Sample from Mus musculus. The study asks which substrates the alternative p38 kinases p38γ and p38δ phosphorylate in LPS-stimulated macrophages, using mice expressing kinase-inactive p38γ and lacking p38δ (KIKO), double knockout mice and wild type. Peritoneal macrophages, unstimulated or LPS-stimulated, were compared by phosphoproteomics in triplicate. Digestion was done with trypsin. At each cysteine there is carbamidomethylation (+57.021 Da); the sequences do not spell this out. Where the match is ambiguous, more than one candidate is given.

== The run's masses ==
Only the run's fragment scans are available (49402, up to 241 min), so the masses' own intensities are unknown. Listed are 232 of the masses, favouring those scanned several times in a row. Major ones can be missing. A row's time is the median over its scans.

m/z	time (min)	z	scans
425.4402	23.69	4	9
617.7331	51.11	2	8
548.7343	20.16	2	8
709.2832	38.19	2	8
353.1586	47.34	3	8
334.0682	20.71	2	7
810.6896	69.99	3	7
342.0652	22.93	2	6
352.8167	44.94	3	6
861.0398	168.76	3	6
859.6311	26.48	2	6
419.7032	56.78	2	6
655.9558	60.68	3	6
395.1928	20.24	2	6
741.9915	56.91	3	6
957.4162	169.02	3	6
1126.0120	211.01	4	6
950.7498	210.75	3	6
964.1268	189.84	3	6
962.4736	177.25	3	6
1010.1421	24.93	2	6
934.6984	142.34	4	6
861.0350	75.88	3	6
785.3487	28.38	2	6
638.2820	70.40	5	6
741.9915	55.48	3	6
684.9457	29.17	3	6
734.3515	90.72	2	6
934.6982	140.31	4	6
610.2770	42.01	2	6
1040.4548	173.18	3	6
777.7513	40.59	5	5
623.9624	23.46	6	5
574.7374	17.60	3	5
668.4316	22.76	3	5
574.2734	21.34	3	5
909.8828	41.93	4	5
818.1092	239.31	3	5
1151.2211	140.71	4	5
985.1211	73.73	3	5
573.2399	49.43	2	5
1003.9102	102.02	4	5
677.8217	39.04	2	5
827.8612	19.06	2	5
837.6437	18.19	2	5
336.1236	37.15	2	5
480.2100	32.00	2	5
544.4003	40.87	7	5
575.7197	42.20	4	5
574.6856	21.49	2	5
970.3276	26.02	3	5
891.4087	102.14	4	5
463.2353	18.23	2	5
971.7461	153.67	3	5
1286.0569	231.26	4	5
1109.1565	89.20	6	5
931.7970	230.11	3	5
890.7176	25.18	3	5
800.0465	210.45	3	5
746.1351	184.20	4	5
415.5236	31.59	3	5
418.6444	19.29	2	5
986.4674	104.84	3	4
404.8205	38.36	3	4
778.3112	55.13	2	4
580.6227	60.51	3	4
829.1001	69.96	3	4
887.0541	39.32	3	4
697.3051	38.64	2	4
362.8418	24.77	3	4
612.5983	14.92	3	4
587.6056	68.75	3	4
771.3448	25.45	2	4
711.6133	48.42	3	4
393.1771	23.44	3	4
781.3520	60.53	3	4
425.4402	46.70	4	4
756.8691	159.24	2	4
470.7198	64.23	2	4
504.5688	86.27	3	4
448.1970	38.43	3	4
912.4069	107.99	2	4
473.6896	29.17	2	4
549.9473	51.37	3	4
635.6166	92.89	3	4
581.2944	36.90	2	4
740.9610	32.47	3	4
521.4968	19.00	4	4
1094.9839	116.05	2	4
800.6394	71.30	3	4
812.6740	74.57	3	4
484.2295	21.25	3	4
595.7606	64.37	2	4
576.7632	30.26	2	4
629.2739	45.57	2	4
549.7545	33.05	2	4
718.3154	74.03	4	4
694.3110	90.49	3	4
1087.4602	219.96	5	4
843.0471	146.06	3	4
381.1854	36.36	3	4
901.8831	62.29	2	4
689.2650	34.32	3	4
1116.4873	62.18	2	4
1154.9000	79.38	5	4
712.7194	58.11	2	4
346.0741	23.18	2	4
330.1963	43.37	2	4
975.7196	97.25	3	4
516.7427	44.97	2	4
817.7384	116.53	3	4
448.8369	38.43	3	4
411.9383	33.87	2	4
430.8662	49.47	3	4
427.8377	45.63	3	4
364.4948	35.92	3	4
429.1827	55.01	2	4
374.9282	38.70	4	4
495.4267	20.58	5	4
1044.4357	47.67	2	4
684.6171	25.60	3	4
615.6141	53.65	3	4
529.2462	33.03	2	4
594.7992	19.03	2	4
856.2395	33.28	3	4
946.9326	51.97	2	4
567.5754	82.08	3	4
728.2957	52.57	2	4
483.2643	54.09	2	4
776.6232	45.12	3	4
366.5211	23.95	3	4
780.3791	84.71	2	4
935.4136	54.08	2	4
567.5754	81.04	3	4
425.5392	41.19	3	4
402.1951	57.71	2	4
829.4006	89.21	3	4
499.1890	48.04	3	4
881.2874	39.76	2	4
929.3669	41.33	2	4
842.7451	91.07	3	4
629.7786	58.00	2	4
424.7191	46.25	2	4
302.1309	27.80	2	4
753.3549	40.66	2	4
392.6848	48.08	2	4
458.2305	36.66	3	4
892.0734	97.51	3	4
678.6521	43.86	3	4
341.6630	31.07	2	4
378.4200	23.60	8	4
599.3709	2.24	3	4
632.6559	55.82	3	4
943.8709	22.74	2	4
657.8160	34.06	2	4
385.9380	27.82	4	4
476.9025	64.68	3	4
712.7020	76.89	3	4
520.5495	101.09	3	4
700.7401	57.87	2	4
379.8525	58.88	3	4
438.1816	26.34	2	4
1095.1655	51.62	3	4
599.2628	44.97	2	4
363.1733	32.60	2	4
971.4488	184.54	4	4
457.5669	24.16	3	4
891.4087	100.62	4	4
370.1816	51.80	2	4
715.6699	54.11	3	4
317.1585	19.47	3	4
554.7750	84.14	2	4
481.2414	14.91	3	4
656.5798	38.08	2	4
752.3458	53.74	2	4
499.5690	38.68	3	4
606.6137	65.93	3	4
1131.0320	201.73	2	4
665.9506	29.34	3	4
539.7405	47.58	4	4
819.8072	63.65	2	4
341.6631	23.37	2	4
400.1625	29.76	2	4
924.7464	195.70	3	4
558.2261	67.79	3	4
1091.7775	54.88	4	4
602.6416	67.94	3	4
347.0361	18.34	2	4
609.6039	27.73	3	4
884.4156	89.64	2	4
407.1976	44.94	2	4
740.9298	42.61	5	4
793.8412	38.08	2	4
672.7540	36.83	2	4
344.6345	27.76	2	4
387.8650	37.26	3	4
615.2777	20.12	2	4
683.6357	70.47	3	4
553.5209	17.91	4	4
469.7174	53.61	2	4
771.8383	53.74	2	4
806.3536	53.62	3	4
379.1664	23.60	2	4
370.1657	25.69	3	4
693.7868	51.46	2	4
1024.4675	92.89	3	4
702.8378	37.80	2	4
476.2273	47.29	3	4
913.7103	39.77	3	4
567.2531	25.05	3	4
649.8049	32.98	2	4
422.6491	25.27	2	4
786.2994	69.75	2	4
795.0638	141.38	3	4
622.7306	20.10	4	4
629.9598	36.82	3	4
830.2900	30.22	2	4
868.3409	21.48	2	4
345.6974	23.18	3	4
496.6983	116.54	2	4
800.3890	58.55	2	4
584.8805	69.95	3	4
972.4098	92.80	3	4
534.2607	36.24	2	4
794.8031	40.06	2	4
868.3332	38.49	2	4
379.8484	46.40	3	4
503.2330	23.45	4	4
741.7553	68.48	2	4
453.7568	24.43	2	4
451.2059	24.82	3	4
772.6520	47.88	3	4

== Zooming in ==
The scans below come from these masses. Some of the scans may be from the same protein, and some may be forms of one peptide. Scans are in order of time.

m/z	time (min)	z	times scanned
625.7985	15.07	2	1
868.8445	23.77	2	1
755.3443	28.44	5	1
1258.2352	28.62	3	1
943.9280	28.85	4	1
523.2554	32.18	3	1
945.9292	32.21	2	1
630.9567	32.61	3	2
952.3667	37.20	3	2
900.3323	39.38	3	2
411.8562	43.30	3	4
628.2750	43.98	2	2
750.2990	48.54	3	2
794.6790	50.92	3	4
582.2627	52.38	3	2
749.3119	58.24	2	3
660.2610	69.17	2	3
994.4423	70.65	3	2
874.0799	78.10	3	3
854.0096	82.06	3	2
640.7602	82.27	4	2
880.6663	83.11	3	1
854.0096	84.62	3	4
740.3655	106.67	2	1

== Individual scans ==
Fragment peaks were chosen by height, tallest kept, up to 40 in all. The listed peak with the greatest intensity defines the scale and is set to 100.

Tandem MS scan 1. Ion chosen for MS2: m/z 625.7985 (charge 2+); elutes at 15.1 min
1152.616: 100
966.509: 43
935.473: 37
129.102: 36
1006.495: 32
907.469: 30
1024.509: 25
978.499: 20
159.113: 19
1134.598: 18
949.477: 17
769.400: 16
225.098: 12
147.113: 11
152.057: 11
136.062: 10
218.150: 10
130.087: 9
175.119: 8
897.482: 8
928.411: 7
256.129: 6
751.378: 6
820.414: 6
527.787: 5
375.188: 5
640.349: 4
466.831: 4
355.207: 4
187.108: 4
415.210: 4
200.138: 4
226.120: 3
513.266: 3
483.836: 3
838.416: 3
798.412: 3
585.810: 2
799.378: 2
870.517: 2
Marked peaks: 147.11 y1 +K, 218.15 y2 +A, 355.21 y3 +H, 640.35 y5 +RE, 769.40 y6 +E, 897.48 y7 +K, 187.11 b2 +SV, 129.10 y1-H2O, 130.09 y1-NH3, 200.14 y2-H2O, 751.38 y6-H2O, 966.51 y8-H3PO4, 256.13 b3-H3PO4, 513.27 b5-H3PO4, 798.41 b7-H3PO4, 935.47 b8-H3PO4, 1006.50 b9-H3PO4, 159.11 a2
Best match: SVS(+79.97)KEREHAK (confidence 98%)

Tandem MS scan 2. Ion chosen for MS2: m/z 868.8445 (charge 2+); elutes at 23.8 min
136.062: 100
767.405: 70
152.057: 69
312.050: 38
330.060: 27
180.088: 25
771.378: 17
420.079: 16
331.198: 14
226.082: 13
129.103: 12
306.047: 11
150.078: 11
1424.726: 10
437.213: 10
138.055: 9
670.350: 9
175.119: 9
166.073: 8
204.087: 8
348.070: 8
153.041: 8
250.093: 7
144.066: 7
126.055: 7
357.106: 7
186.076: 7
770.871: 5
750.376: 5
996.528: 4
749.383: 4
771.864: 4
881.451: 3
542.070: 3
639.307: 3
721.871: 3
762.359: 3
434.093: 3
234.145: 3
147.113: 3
Marked peaks: 147.11 y1 +K, 234.15 y2 +S, 331.20 y3 +P, 670.35 y6 +PNQ, 767.41 y7 +P, 881.45 y8 +N, 129.10 y1-H2O, 750.38 y7-NH3
Best match: DADSGDS(+79.97)QNPPNQPSK (confidence 60%); else DADS(+79.97)GDSQNPPNQPSK (confidence 30%)
Too few site-determining ions to place the modification firmly.

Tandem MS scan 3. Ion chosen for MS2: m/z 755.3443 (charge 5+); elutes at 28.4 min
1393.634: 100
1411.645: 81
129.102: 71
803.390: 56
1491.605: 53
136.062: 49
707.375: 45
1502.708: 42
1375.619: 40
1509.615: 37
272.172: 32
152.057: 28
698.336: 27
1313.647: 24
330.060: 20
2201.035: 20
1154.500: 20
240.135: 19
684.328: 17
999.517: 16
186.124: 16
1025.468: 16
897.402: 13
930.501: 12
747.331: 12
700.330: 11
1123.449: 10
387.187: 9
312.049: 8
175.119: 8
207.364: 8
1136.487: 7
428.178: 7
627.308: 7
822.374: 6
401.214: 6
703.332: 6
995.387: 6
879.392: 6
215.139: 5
Marked peaks: 803.39 y8, 703.33 y15++, 1502.71 y16 +P, 2201.04 y24, 129.10 y1-H2O, 684.33 b6-NH3, 215.14 a2
Best match: LEKSDQSSTEDS(+79.97)GKPTGGNSGKPTGGDSGKPTEAGSNK (confidence 10%); else LEKSDQSS(+79.97)TEDSGKPTGGNSGKPTGGDSGKPTEAGSNK (confidence 10%); else LEKSDQS(+79.97)STEDSGKPTGGNSGKPTGGDSGKPTEAGSNK (confidence 10%); else LEKSDQSST(+79.97)EDSGKPTGGNSGKPTGGDSGKPTEAGSNK (confidence 10%); else something else (confidence 60%)
Too few site-determining ions to place the modification firmly.

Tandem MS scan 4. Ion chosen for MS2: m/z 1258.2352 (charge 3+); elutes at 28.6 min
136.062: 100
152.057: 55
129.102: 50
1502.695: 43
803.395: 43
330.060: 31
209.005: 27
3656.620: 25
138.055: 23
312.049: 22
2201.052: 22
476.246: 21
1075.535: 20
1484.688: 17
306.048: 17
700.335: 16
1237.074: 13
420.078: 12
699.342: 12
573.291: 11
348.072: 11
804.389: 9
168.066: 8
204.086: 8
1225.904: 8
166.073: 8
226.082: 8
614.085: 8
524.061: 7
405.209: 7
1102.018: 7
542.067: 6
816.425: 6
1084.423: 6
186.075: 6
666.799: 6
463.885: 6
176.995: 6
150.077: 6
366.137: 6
Marked peaks: 405.21 y4, 476.25 y5 +A, 803.40 y8 +PTE, 1075.54 y11 +SGK, 1502.70 y16, 2201.05 y24, 573.29 b5, 129.10 y1-H2O, 1484.69 y16-H2O
Best match: LEKSDQS(+79.97)STEDSGKPTGGNSGKPTGGDSGKPTEAGSNK (confidence 15%); else LEKSDQSSTEDS(+79.97)GKPTGGNSGKPTGGDSGKPTEAGSNK (confidence 15%); else LEKSDQSS(+79.97)TEDSGKPTGGNSGKPTGGDSGKPTEAGSNK (confidence 15%); else LEKSDQSST(+79.97)EDSGKPTGGNSGKPTGGDSGKPTEAGSNK (confidence 10%); else something else (confidence 45%)
Too few site-determining ions to place the modification firmly.

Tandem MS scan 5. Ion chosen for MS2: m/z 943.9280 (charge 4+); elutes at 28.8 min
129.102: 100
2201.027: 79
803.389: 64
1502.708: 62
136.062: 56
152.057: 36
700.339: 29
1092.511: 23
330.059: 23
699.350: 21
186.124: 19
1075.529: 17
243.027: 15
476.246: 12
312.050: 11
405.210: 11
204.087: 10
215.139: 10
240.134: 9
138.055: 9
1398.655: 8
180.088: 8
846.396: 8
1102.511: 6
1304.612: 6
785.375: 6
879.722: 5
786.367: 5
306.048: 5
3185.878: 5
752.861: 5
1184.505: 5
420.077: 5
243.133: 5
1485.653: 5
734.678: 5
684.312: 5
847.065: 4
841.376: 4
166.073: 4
Marked peaks: 405.21 y4, 476.25 y5 +A, 803.39 y8 +PTE, 1075.53 y11 +SGK, 1304.61 y14 +GGD, 1502.71 y16 +PT, 2201.03 y24, 243.13 b2 +LE, 1184.51 b23++, 1485.65 b30++, 129.10 y1-H2O, 785.38 y8-H2O, 786.37 y8-NH3, 1092.51 y24-NH3++, 684.31 b6-NH3, 215.14 a2, 186.12 internal GK
Best match: LEKSDQS(+79.97)STEDSGKPTGGNSGKPTGGDSGKPTEAGSNK (confidence 10%); else LEKSDQSSTEDS(+79.97)GKPTGGNSGKPTGGDSGKPTEAGSNK (confidence 10%); else LEKSDQSS(+79.97)TEDSGKPTGGNSGKPTGGDSGKPTEAGSNK (confidence 10%); else LEKSDQSSTEDSGKPTGGNS(+79.97)GKPTGGDSGKPTEAGSNK (confidence 10%); else something else (confidence 60%)
Too few site-determining ions to place the modification firmly.

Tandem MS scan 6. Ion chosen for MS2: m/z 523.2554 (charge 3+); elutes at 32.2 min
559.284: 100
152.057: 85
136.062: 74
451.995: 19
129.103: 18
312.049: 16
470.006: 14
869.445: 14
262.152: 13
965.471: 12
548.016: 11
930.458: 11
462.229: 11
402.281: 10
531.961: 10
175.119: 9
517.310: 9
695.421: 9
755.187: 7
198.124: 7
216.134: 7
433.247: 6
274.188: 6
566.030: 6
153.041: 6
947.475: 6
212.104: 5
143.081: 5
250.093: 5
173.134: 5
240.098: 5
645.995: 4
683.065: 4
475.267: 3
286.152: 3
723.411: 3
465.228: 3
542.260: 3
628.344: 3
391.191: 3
Marked peaks: 175.12 y1 +R, 262.15 y2 +S, 391.19 y3 +E, 462.23 y4 +A, 559.28 y5 +P, 869.45 y8 +PNV, 542.26 y5-NH3
Best match: S(+79.97)TSKSKPNVPAESR (confidence 30%); else STS(+79.97)KSKPNVPAESR (confidence 25%); else ST(+79.97)SKSKPNVPAESR (confidence 15%); else STSKS(+79.97)KPNVPAESR (confidence 15%)
Too few site-determining ions to place the modification firmly.

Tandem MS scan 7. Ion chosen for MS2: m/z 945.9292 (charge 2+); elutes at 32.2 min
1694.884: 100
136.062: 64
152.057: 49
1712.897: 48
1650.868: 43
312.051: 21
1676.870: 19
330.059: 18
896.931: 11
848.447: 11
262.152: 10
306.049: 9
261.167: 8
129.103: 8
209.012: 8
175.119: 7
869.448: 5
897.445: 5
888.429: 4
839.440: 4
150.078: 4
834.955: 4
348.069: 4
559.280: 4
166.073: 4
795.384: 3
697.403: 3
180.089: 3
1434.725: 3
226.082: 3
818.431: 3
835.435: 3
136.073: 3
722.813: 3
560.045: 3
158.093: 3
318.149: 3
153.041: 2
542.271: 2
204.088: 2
Marked peaks: 175.12 y1 +R, 262.15 y2 +S, 559.28 y5 +PAE, 869.45 y8 +PNV, 158.09 y1-NH3, 896.93 precursor-H3PO4++
Best match: S(+79.97)RSTSKS(+79.97)KPNVPAESR (confidence 35%); else S(+79.97)RSTS(+79.97)KSKPNVPAESR (confidence 15%); else S(+79.97)RS(+79.97)TSKSKPNVPAESR (confidence 10%); else S(+79.97)RST(+79.97)SKSKPNVPAESR (confidence 10%); else something else (confidence 30%)
Too few site-determining ions to place the modification firmly.

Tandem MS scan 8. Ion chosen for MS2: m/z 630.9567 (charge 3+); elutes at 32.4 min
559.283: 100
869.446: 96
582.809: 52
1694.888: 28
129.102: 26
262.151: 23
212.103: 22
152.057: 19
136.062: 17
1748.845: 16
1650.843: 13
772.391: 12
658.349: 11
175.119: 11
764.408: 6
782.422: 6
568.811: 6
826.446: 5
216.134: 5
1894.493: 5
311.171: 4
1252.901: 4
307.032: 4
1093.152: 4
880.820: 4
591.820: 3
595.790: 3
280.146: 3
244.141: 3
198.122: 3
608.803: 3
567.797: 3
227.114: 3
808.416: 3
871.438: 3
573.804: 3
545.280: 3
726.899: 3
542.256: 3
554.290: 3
Marked peaks: 175.12 y1 +R, 262.15 y2 +S, 559.28 y5 +PAE, 280.15 y5++, 658.35 y6 +V, 772.39 y7 +N, 869.45 y8 +P, 244.14 b2 +SR, 542.26 y5-NH3, 227.11 b2-NH3, 198.12 internal SK-H2O, 212.10 internal PN, 216.13 internal SK, 311.17 internal PNV
Best match: SRS(+79.97)TSKS(+79.97)KPNVPAESR (confidence 25%); else SRSTS(+79.97)KS(+79.97)KPNVPAESR (confidence 15%); else SRS(+79.97)TS(+79.97)KSKPNVPAESR (confidence 15%); else SRST(+79.97)SKS(+79.97)KPNVPAESR (confidence 10%); else something else (confidence 35%)
Too few site-determining ions to place the modification firmly.

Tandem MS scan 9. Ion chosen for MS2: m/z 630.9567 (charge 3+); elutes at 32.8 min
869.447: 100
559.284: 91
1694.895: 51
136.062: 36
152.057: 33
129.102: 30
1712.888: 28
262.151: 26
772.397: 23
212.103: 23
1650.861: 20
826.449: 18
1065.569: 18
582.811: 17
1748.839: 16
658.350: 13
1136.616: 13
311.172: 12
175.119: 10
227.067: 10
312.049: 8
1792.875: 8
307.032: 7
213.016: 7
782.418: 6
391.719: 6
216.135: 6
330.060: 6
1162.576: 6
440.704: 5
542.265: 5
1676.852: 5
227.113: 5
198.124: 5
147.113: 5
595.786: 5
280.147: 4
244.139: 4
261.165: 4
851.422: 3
Marked peaks: 175.12 y1 +R, 262.15 y2 +S, 559.28 y5 +PAE, 280.15 y5++, 658.35 y6 +V, 772.40 y7 +N, 869.45 y8 +P, 244.14 b2 +SR, 542.27 y5-NH3, 227.11 b2-NH3, 198.12 internal SK-H2O, 212.10 internal PN, 216.14 internal SK, 311.17 internal PNV
Best match: SRS(+79.97)TSKS(+79.97)KPNVPAESR (confidence 20%); else SRSTS(+79.97)KS(+79.97)KPNVPAESR (confidence 20%); else SRS(+79.97)TS(+79.97)KSKPNVPAESR (confidence 15%); else SRST(+79.97)SKS(+79.97)KPNVPAESR (confidence 10%); else something else (confidence 35%)
Too few site-determining ions to place the modification firmly.

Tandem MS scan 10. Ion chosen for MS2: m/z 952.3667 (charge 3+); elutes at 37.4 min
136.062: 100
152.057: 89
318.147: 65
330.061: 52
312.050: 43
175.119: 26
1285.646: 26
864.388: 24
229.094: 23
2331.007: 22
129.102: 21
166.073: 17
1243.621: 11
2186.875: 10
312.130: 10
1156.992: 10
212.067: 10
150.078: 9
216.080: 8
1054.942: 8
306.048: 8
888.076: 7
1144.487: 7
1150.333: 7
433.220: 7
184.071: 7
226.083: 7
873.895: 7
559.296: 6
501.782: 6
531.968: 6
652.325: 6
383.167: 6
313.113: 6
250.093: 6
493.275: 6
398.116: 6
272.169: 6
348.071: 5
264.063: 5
Marked peaks: 175.12 y1 +R, 501.78 y10++, 559.30 y11++ +D, 652.33 y13++ +GE, 229.09 b2 +NN, 1285.65 y13-H2O, 212.07 b2-NH3, 312.13 b3-H2O, 313.11 b3-NH3, 383.17 b4-H2O
Best match: NNTAADT(+79.97)EDEES(+79.97)DGEDRGGGTSGVRR (confidence 35%); else NNT(+79.97)AADTEDEES(+79.97)DGEDRGGGTSGVRR (confidence 15%); else NNT(+79.97)AADT(+79.97)EDEESDGEDRGGGTSGVRR (confidence 5%); else something else (confidence 45%)
Too few site-determining ions to place the modification firmly.

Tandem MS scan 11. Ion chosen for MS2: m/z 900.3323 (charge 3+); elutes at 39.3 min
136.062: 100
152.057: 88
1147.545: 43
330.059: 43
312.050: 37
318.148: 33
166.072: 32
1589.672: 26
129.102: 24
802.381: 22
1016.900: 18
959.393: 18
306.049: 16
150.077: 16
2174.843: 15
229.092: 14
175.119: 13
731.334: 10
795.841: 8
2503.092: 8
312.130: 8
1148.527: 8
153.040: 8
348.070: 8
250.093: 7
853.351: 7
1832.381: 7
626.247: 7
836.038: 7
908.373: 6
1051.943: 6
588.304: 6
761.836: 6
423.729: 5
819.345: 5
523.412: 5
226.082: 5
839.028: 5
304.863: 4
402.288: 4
Marked peaks: 175.12 y1 +R, 423.73 y9++, 1147.55 y12 +GED, 1016.90 y19++, 229.09 b2 +NN, 1589.67 y16-H2O, 795.84 y16-NH3++, 853.35 y17-NH3++, 312.13 b3-H3PO4
Best match: NNT(+79.97)AADT(+79.97)EDEESDGEDRGGGTSGVR (confidence 50%); else NNT(+79.97)AADTEDEES(+79.97)DGEDRGGGTSGVR (confidence 35%); else something else (confidence 15%)
Too few site-determining ions to place the modification firmly.

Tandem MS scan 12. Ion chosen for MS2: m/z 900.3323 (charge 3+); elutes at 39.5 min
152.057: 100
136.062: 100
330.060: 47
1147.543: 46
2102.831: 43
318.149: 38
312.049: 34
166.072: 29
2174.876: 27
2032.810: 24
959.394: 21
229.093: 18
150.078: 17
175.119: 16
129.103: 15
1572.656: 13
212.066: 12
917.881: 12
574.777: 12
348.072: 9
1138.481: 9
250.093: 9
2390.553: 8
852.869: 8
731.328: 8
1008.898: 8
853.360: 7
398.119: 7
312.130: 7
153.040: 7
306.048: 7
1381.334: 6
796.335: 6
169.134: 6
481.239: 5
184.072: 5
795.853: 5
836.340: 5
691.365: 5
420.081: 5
Marked peaks: 175.12 y1 +R, 481.24 y10++, 1147.54 y12 +GE, 229.09 b2 +NN, 852.87 y17-H3PO4++, 212.07 b2-NH3, 312.13 b3-H3PO4
Best match: NNT(+79.97)AADTEDEES(+79.97)DGEDRGGGTSGVR (confidence 45%); else NNT(+79.97)AADT(+79.97)EDEESDGEDRGGGTSGVR (confidence 15%); else NNTAADT(+79.97)EDEES(+79.97)DGEDRGGGTSGVR (confidence 10%); else NNT(+79.97)AADTEDEESDGEDRGGGTS(+79.97)GVR (confidence 10%); else something else (confidence 20%)
Too few site-determining ions to place the modification firmly.

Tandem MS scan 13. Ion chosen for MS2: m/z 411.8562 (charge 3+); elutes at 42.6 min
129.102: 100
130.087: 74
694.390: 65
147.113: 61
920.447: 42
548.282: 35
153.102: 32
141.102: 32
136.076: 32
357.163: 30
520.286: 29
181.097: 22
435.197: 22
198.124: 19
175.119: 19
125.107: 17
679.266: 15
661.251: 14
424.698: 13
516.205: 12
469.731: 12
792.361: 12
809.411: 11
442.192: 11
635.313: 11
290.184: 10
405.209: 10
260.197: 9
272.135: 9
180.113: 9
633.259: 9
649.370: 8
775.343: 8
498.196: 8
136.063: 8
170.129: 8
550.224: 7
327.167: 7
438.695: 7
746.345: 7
Marked peaks: 147.11 y1 +K, 260.20 y2 +L, 290.18 y4++ +RY, 694.39 y5 +D, 809.41 y6 +D, 405.21 y6++, 469.73 y7++ +E, 129.10 y1-H2O, 130.09 y1-NH3, 920.45 y7-H2O, 198.12 b2-H3PO4, 327.17 b3-H3PO4, 442.19 b4-H3PO4, 357.16 b6-H3PO4++, 438.70 b7-H3PO4++, 272.14 internal DR, 435.20 internal DRY, 516.21 internal EDDR, 548.28 internal DRYL, 550.22 internal DDRY, 136.08 imm. Y
Best match: S(+79.97)KEDDRYLK (confidence 99%)

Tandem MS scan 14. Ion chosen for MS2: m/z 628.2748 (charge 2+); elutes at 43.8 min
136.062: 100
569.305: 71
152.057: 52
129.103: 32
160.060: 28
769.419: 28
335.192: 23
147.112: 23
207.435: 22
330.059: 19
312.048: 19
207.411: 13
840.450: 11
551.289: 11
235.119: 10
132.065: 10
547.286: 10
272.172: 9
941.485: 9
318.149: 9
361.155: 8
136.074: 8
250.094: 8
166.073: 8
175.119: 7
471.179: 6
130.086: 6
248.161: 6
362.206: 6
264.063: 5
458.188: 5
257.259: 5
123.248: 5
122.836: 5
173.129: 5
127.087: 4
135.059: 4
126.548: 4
Marked peaks: 147.11 y1 +K, 248.16 y2 +T, 335.19 y3 +S, 569.31 y5 +PH, 769.42 y7 +SL, 840.45 y8 +A, 129.10 y1-H2O, 130.09 y1-NH3, 551.29 y5-H2O
Best match: S(+79.97)M(+15.99)TASLPHSTK (confidence 95%)

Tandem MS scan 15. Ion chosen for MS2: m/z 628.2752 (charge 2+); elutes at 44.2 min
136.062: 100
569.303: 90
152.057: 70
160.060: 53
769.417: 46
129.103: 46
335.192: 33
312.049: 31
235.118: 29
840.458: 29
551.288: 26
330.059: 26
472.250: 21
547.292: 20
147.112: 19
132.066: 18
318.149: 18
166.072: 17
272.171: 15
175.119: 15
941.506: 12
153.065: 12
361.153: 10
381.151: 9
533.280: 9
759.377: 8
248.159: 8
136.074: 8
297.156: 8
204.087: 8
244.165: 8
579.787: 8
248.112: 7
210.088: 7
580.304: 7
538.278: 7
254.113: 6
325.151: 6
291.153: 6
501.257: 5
Same precursor as scan 14 and at about the same time. Shared peaks include scan 14's y1, y2, y3, y5, y7 and y8.
Marked peaks: 147.11 y1 +K, 248.16 y2 +T, 335.19 y3 +S, 472.25 y4 +H, 569.30 y5 +P, 769.42 y7 +SL, 840.46 y8 +A, 941.51 y9 +T, 129.10 y1-H2O, 551.29 y5-H2O
Best match: S(+79.97)M(+15.99)TASLPHSTK (confidence 99%)

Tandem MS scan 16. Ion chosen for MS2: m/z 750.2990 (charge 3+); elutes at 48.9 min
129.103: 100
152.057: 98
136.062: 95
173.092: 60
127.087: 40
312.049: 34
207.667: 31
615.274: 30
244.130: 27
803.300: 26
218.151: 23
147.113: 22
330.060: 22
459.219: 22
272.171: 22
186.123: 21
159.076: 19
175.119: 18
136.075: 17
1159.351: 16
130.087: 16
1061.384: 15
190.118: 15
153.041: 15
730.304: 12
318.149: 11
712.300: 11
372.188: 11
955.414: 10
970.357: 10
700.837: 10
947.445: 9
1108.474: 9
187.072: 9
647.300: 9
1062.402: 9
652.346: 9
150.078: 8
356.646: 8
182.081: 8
Marked peaks: -
Best match: not identified

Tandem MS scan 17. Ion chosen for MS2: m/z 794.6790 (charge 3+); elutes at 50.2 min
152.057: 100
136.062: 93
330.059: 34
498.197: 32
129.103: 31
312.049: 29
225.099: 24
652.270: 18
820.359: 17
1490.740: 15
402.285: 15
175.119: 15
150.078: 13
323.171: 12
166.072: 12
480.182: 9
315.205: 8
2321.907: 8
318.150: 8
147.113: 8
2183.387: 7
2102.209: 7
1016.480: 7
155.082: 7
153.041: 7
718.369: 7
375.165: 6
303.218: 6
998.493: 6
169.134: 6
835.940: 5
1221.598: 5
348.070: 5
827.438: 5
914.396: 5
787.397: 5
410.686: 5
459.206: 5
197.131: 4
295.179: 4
Marked peaks: 147.11 y1 +K, 315.21 y3 +PA, 225.10 b2 +HS, 498.20 b5 +ASD, 652.27 b7 +PG, 375.17 b8++ +P, 820.36 b9 +A, 410.69 b9++, 459.21 b10++ +P, 1016.48 b11 +V, 129.10 y1-H2O, 480.18 b5-H2O, 323.17 internal PGPA
Best match: HSASDPGPAPVVNS(+79.97)SSRSSS(+79.97)PAK (confidence 10%); else HSASDPGPAPVVNSSSRSS(+79.97)S(+79.97)PAK (confidence 10%); else HSASDPGPAPVVNSS(+79.97)SRSSS(+79.97)PAK (confidence 10%); else HSASDPGPAPVVNSSS(+79.97)RSSS(+79.97)PAK (confidence 10%); else something else (confidence 60%)
Too few site-determining ions to place the modification firmly.

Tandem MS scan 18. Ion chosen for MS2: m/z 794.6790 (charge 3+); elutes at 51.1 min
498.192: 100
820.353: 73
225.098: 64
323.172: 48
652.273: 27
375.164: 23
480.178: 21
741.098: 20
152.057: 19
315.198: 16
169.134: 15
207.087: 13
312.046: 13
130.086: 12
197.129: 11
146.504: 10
Marked peaks: 315.20 y3 +PAK, 225.10 b2 +HS, 498.19 b5 +ASD, 652.27 b7 +PG, 375.16 b8++ +P, 820.35 b9 +A, 130.09 y1-NH3, 207.09 b2-H2O, 480.18 b5-H2O, 169.13 internal PV-CO, 197.13 internal PV, 323.17 internal PGPA
Best match: HSASDPGPAPVVNSSSRSS(+79.97)S(+79.97)PAK (confidence 15%); else HSASDPGPAPVVNSSSRS(+79.97)SS(+79.97)PAK (confidence 10%); else HSASDPGPAPVVNSS(+79.97)SRSSS(+79.97)PAK (confidence 10%); else HSASDPGPAPVVNSSS(+79.97)RSSS(+79.97)PAK (confidence 10%); else something else (confidence 55%)
Too few site-determining ions to place the modification firmly.

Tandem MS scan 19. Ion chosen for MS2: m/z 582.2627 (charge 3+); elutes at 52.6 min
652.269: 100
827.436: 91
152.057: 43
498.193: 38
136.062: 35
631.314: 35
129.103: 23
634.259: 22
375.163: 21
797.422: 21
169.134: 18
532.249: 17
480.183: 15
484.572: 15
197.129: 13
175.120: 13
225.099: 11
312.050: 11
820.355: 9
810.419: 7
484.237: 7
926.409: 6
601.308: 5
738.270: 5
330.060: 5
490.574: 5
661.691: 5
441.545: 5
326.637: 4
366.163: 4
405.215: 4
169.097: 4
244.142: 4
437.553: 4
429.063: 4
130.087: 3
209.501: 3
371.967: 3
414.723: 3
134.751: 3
Marked peaks: 175.12 y1 +R, 225.10 b2 +HS, 498.19 b5 +ASD, 652.27 b7 +PG, 326.64 b7++, 375.16 b8++ +P, 820.36 b9 +A, 244.14 y2-H3PO4, 532.25 y5-H3PO4, 631.31 y6-H3PO4, 827.44 y8-H3PO4, 480.18 b5-H2O, 634.26 b7-H2O, 366.16 b8-H2O++, 169.10 internal PA, 169.13 internal PV-CO, 197.13 internal PV
Best match: HSASDPGPAPVVNSSS(+79.97)R (confidence 45%); else HSASDPGPAPVVNS(+79.97)SSR (confidence 35%); else HSASDPGPAPVVNSS(+79.97)SR (confidence 20%)
Too few site-determining ions to place the modification firmly.

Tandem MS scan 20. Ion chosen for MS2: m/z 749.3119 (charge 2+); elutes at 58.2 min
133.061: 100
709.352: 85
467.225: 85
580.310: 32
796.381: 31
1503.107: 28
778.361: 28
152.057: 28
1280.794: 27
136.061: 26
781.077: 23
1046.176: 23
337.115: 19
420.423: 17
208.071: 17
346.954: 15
Marked peaks: 133.06 y1 +N, 467.23 b4, 580.31 b5 +L, 709.35 b6 +E, 796.38 b7 +S
Best match: ISHELESS(+79.97)SSEVN (confidence 30%); else ISHELESSSS(+79.97)EVN (confidence 30%); else ISHELESSS(+79.97)SEVN (confidence 25%); else something else (confidence 15%)
Too few site-determining ions to place the modification firmly.

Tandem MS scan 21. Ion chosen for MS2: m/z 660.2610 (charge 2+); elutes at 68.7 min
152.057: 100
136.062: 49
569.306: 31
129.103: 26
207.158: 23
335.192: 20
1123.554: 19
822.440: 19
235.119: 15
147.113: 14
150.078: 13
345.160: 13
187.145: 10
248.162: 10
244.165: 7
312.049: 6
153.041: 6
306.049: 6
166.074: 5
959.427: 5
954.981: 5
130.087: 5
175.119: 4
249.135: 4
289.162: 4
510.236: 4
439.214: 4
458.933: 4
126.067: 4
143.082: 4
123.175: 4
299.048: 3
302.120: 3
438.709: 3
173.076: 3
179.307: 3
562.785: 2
Compared with scan 15, this peptide measures about 63.97 Da heavier. Recurring here: scan 15's y1, y2, y3 and y5.
Marked peaks: 147.11 y1 +K, 248.16 y2 +T, 335.19 y3 +S, 569.31 y5 +PH, 299.05 b2 +S(+79.97)M, 129.10 y1-H2O, 130.09 y1-NH3, 302.12 b3-H3PO4
Best match: S(+79.97)MTAS(+79.97)LPHSTK (confidence 95%)

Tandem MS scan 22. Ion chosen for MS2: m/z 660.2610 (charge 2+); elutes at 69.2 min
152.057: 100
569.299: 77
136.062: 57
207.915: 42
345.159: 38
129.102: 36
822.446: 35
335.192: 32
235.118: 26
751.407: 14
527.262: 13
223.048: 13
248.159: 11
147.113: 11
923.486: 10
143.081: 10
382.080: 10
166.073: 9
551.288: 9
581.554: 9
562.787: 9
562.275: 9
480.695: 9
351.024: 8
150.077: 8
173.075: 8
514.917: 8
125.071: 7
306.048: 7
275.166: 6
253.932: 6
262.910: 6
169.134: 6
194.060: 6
The same precursor as scan 21 and at about the same time. Shared peaks include scan 21's y1, y2, y3 and y5.
Marked peaks: 147.11 y1 +K, 248.16 y2 +T, 335.19 y3 +S, 569.30 y5 +PH, 129.10 y1-H2O, 551.29 y5-H2O, 751.41 y7-H3PO4, 822.45 y8-H3PO4, 923.49 y9-H3PO4, 382.08 b3-H2O
Best match: S(+79.97)MTAS(+79.97)LPHSTK (confidence 98%)

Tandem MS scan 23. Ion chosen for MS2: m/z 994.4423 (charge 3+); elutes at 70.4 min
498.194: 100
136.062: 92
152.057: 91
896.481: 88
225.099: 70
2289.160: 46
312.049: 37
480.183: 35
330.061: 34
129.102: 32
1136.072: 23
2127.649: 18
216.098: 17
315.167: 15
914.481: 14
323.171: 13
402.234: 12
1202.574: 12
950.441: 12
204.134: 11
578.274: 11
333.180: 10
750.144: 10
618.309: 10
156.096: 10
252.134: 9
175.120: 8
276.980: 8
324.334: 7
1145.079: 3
Marked peaks: 204.13 y2 +GK, 333.18 y3 +E, 618.31 y6 +AVD, 914.48 y9 +PAK, 225.10 b2 +HS, 498.19 b5 +ASD, 129.10 y1-H2O, 315.17 y3-H2O, 896.48 y9-H2O, 480.18 b5-H2O, 252.13 internal PGP, 323.17 internal PGPA
Best match: HSASDPGPAPVVNSSSRSS(+79.97)S(+79.97)PAKAVDEGK (confidence 10%); else HSASDPGPAPVVNSSSRS(+79.97)SS(+79.97)PAKAVDEGK (confidence 5%); else HSASDPGPAPVVNSSS(+79.97)RSSS(+79.97)PAKAVDEGK (confidence 5%); else HSASDPGPAPVVNSS(+79.97)SRSSS(+79.97)PAKAVDEGK (confidence 5%); else something else (confidence 75%)
Too few site-determining ions to place the modification firmly.

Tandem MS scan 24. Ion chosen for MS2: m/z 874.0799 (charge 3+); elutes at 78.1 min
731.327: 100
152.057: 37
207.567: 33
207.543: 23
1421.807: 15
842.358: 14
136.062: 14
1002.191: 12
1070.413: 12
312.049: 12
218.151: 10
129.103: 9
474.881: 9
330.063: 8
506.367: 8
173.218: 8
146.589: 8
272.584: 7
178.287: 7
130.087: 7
Marked peaks: 218.15 y2 +AK, 731.33 y7, 129.10 b2++ +KK, 130.09 y1-NH3, 842.36 y8-NH3
Best match: KKEGVILTNENAAS(+79.97)PEQPGDEDAK (confidence 55%); else something else (confidence 45%)

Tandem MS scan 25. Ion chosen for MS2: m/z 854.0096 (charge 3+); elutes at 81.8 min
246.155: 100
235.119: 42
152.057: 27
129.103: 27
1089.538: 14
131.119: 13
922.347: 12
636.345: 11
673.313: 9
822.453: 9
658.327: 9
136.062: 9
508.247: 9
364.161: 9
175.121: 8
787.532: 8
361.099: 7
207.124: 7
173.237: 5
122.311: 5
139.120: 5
Marked peaks: 175.12 y1 +R, 246.16 y2 +A, 508.25 y4 +FD, 636.35 y5 +K, 822.45 y7 +SV, 364.16 internal PHE
Best match: LCPHEQEDADCS(+79.97)SESVKFDAR (confidence 40%); else LCPHEQEDADCSS(+79.97)ESVKFDAR (confidence 40%); else LCPHEQEDADCSSES(+79.97)VKFDAR (confidence 10%)
Too few site-determining ions to place the modification firmly.

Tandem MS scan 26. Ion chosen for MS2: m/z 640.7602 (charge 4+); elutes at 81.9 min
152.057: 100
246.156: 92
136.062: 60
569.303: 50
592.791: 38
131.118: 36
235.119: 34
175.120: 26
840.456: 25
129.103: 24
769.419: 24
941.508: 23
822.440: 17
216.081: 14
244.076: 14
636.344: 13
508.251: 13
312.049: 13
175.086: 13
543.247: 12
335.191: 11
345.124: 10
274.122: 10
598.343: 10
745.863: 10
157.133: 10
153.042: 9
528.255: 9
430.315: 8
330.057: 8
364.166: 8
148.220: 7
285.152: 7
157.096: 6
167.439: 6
Marked peaks: 175.12 y1 +R, 246.16 y2 +A, 508.25 y4 +FD, 636.34 y5 +K, 822.44 y7 +SV, 274.12 b2 +LC
Best match: LCPHEQEDADCS(+79.97)SESVKFDAR (confidence 45%); else LCPHEQEDADCSS(+79.97)ESVKFDAR (confidence 40%); else something else (confidence 15%)
Too few site-determining ions to place the modification firmly.

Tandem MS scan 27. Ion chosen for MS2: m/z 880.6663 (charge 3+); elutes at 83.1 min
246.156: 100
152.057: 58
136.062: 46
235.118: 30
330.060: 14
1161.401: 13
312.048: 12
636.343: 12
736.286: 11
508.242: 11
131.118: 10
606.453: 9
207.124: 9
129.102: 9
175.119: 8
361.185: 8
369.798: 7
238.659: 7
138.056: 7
Marked peaks: 175.12 y1 +R, 246.16 y2 +A, 361.19 y3 +D, 636.34 y5 +KF, 508.24 b4, 736.29 internal PHEQED
Best match: LCPHEQEDADCSS(+79.97)ES(+79.97)VKFDAR (confidence 30%); else LCPHEQEDADCS(+79.97)S(+79.97)ESVKFDAR (confidence 30%); else LCPHEQEDADCS(+79.97)SES(+79.97)VKFDAR (confidence 30%)
Too few site-determining ions to place the modification firmly.

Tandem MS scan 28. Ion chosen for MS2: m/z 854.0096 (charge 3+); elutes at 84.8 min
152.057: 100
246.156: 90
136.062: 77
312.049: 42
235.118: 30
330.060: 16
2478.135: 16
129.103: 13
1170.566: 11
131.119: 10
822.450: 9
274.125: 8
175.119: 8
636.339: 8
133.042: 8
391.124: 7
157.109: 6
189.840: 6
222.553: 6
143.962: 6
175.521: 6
Marked peaks: 175.12 y1 +R, 246.16 y2 +A, 636.34 y5 +KFD, 822.45 y7 +SV, 274.13 b2 +LC, 157.11 y1-H2O, 133.04 imm. C(cam)
Best match: LCPHEQEDADCSS(+79.97)ESVKFDAR (confidence 45%); else LCPHEQEDADCS(+79.97)SESVKFDAR (confidence 40%); else something else (confidence 15%)
Too few site-determining ions to place the modification firmly.

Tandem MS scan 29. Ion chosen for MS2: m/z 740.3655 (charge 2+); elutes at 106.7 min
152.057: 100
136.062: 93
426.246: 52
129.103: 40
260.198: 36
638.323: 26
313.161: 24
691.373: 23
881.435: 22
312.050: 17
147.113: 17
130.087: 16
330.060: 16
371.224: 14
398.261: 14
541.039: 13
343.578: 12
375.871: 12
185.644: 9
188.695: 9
Marked peaks: -
Best match: none found

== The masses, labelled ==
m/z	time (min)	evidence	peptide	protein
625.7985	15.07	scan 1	SVS(+79.97)KEREHAK	Srsf4
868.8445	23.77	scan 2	DADSGDS(+79.97)QNPPNQPSK (site uncertain)	Tgoln1 (or a close relative)
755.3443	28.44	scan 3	LEKSDQSSTEDS(+79.97)GKPTGGNSGKPTGGDSGKPTEAGSNK (only a guess)	Tgoln1, if the peptide is right
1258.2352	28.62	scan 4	LEKSDQS(+79.97)STEDSGKPTGGNSGKPTGGDSGKPTEAGSNK (only a guess)	Tgoln1, if the peptide is right
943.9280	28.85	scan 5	LEKSDQS(+79.97)STEDSGKPTGGNSGKPTGGDSGKPTEAGSNK (only a guess)	Tgoln1, if the peptide is right
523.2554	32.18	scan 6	S(+79.97)TSKSKPNVPAESR (site uncertain)	Srsf4
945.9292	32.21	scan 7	S(+79.97)RSTSKS(+79.97)KPNVPAESR (only a guess)	Srsf4, if the peptide is right
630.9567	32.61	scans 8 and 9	SRS(+79.97)TSKS(+79.97)KPNVPAESR (only a guess)	Srsf4, if the peptide is right
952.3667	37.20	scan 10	NNTAADT(+79.97)EDEES(+79.97)DGEDRGGGTSGVRR (only a guess)	Nipbl, if the peptide is right
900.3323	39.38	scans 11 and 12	NNT(+79.97)AADT(+79.97)EDEESDGEDRGGGTSGVR (site uncertain)	Nipbl
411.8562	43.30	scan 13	S(+79.97)KEDDRYLK	Spp1
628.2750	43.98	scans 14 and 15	S(+79.97)M(+15.99)TASLPHSTK	Msr1
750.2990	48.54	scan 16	not assigned	-
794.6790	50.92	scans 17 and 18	HSASDPGPAPVVNSSSRSS(+79.97)S(+79.97)PAK (only a guess)	Mia3, if the peptide is right
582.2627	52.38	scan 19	HSASDPGPAPVVNSSS(+79.97)R (site uncertain)	Mia3
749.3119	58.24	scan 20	ISHELESS(+79.97)SSEVN (site uncertain)	Spp1
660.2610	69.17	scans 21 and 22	S(+79.97)MTAS(+79.97)LPHSTK	Msr1
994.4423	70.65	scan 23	HSASDPGPAPVVNSSSRSS(+79.97)S(+79.97)PAKAVDEGK (only a guess)	Mia3, if the peptide is right
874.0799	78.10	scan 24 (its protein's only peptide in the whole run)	KKEGVILTNENAAS(+79.97)PEQPGDEDAK (uncertain)	Nsun2, if the peptide is right (rests on one peptide)
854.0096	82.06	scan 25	LCPHEQEDADCS(+79.97)SESVKFDAR (site uncertain)	Msr1
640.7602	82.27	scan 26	LCPHEQEDADCS(+79.97)SESVKFDAR (site uncertain)	Msr1
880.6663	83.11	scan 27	LCPHEQEDADCSS(+79.97)ES(+79.97)VKFDAR (site uncertain)	Msr1
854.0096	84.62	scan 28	LCPHEQEDADCSS(+79.97)ESVKFDAR (site uncertain)	Msr1
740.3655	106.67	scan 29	not assigned	-

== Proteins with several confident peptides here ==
- Scans 1 and 6: 2 peptides of Serine/arginine-rich splicing factor 4 (Srsf4, Q8VE97). These scans cover residues 405-414 and 441-454 of its 489 residues. Scans 7, 8 and 9 may belong here too.
- Scans 13 and 20: 2 peptides of Osteopontin (Spp1, P10923). These scans cover residues 271-279 and 282-294 of its 294 residues.
- Scans 14, 15, 21, 22, 25, 26, 27 and 28: 2 peptides of Macrophage scavenger receptor types I and II (Msr1, P30204). These scans cover residues 11-42 of its 458 residues.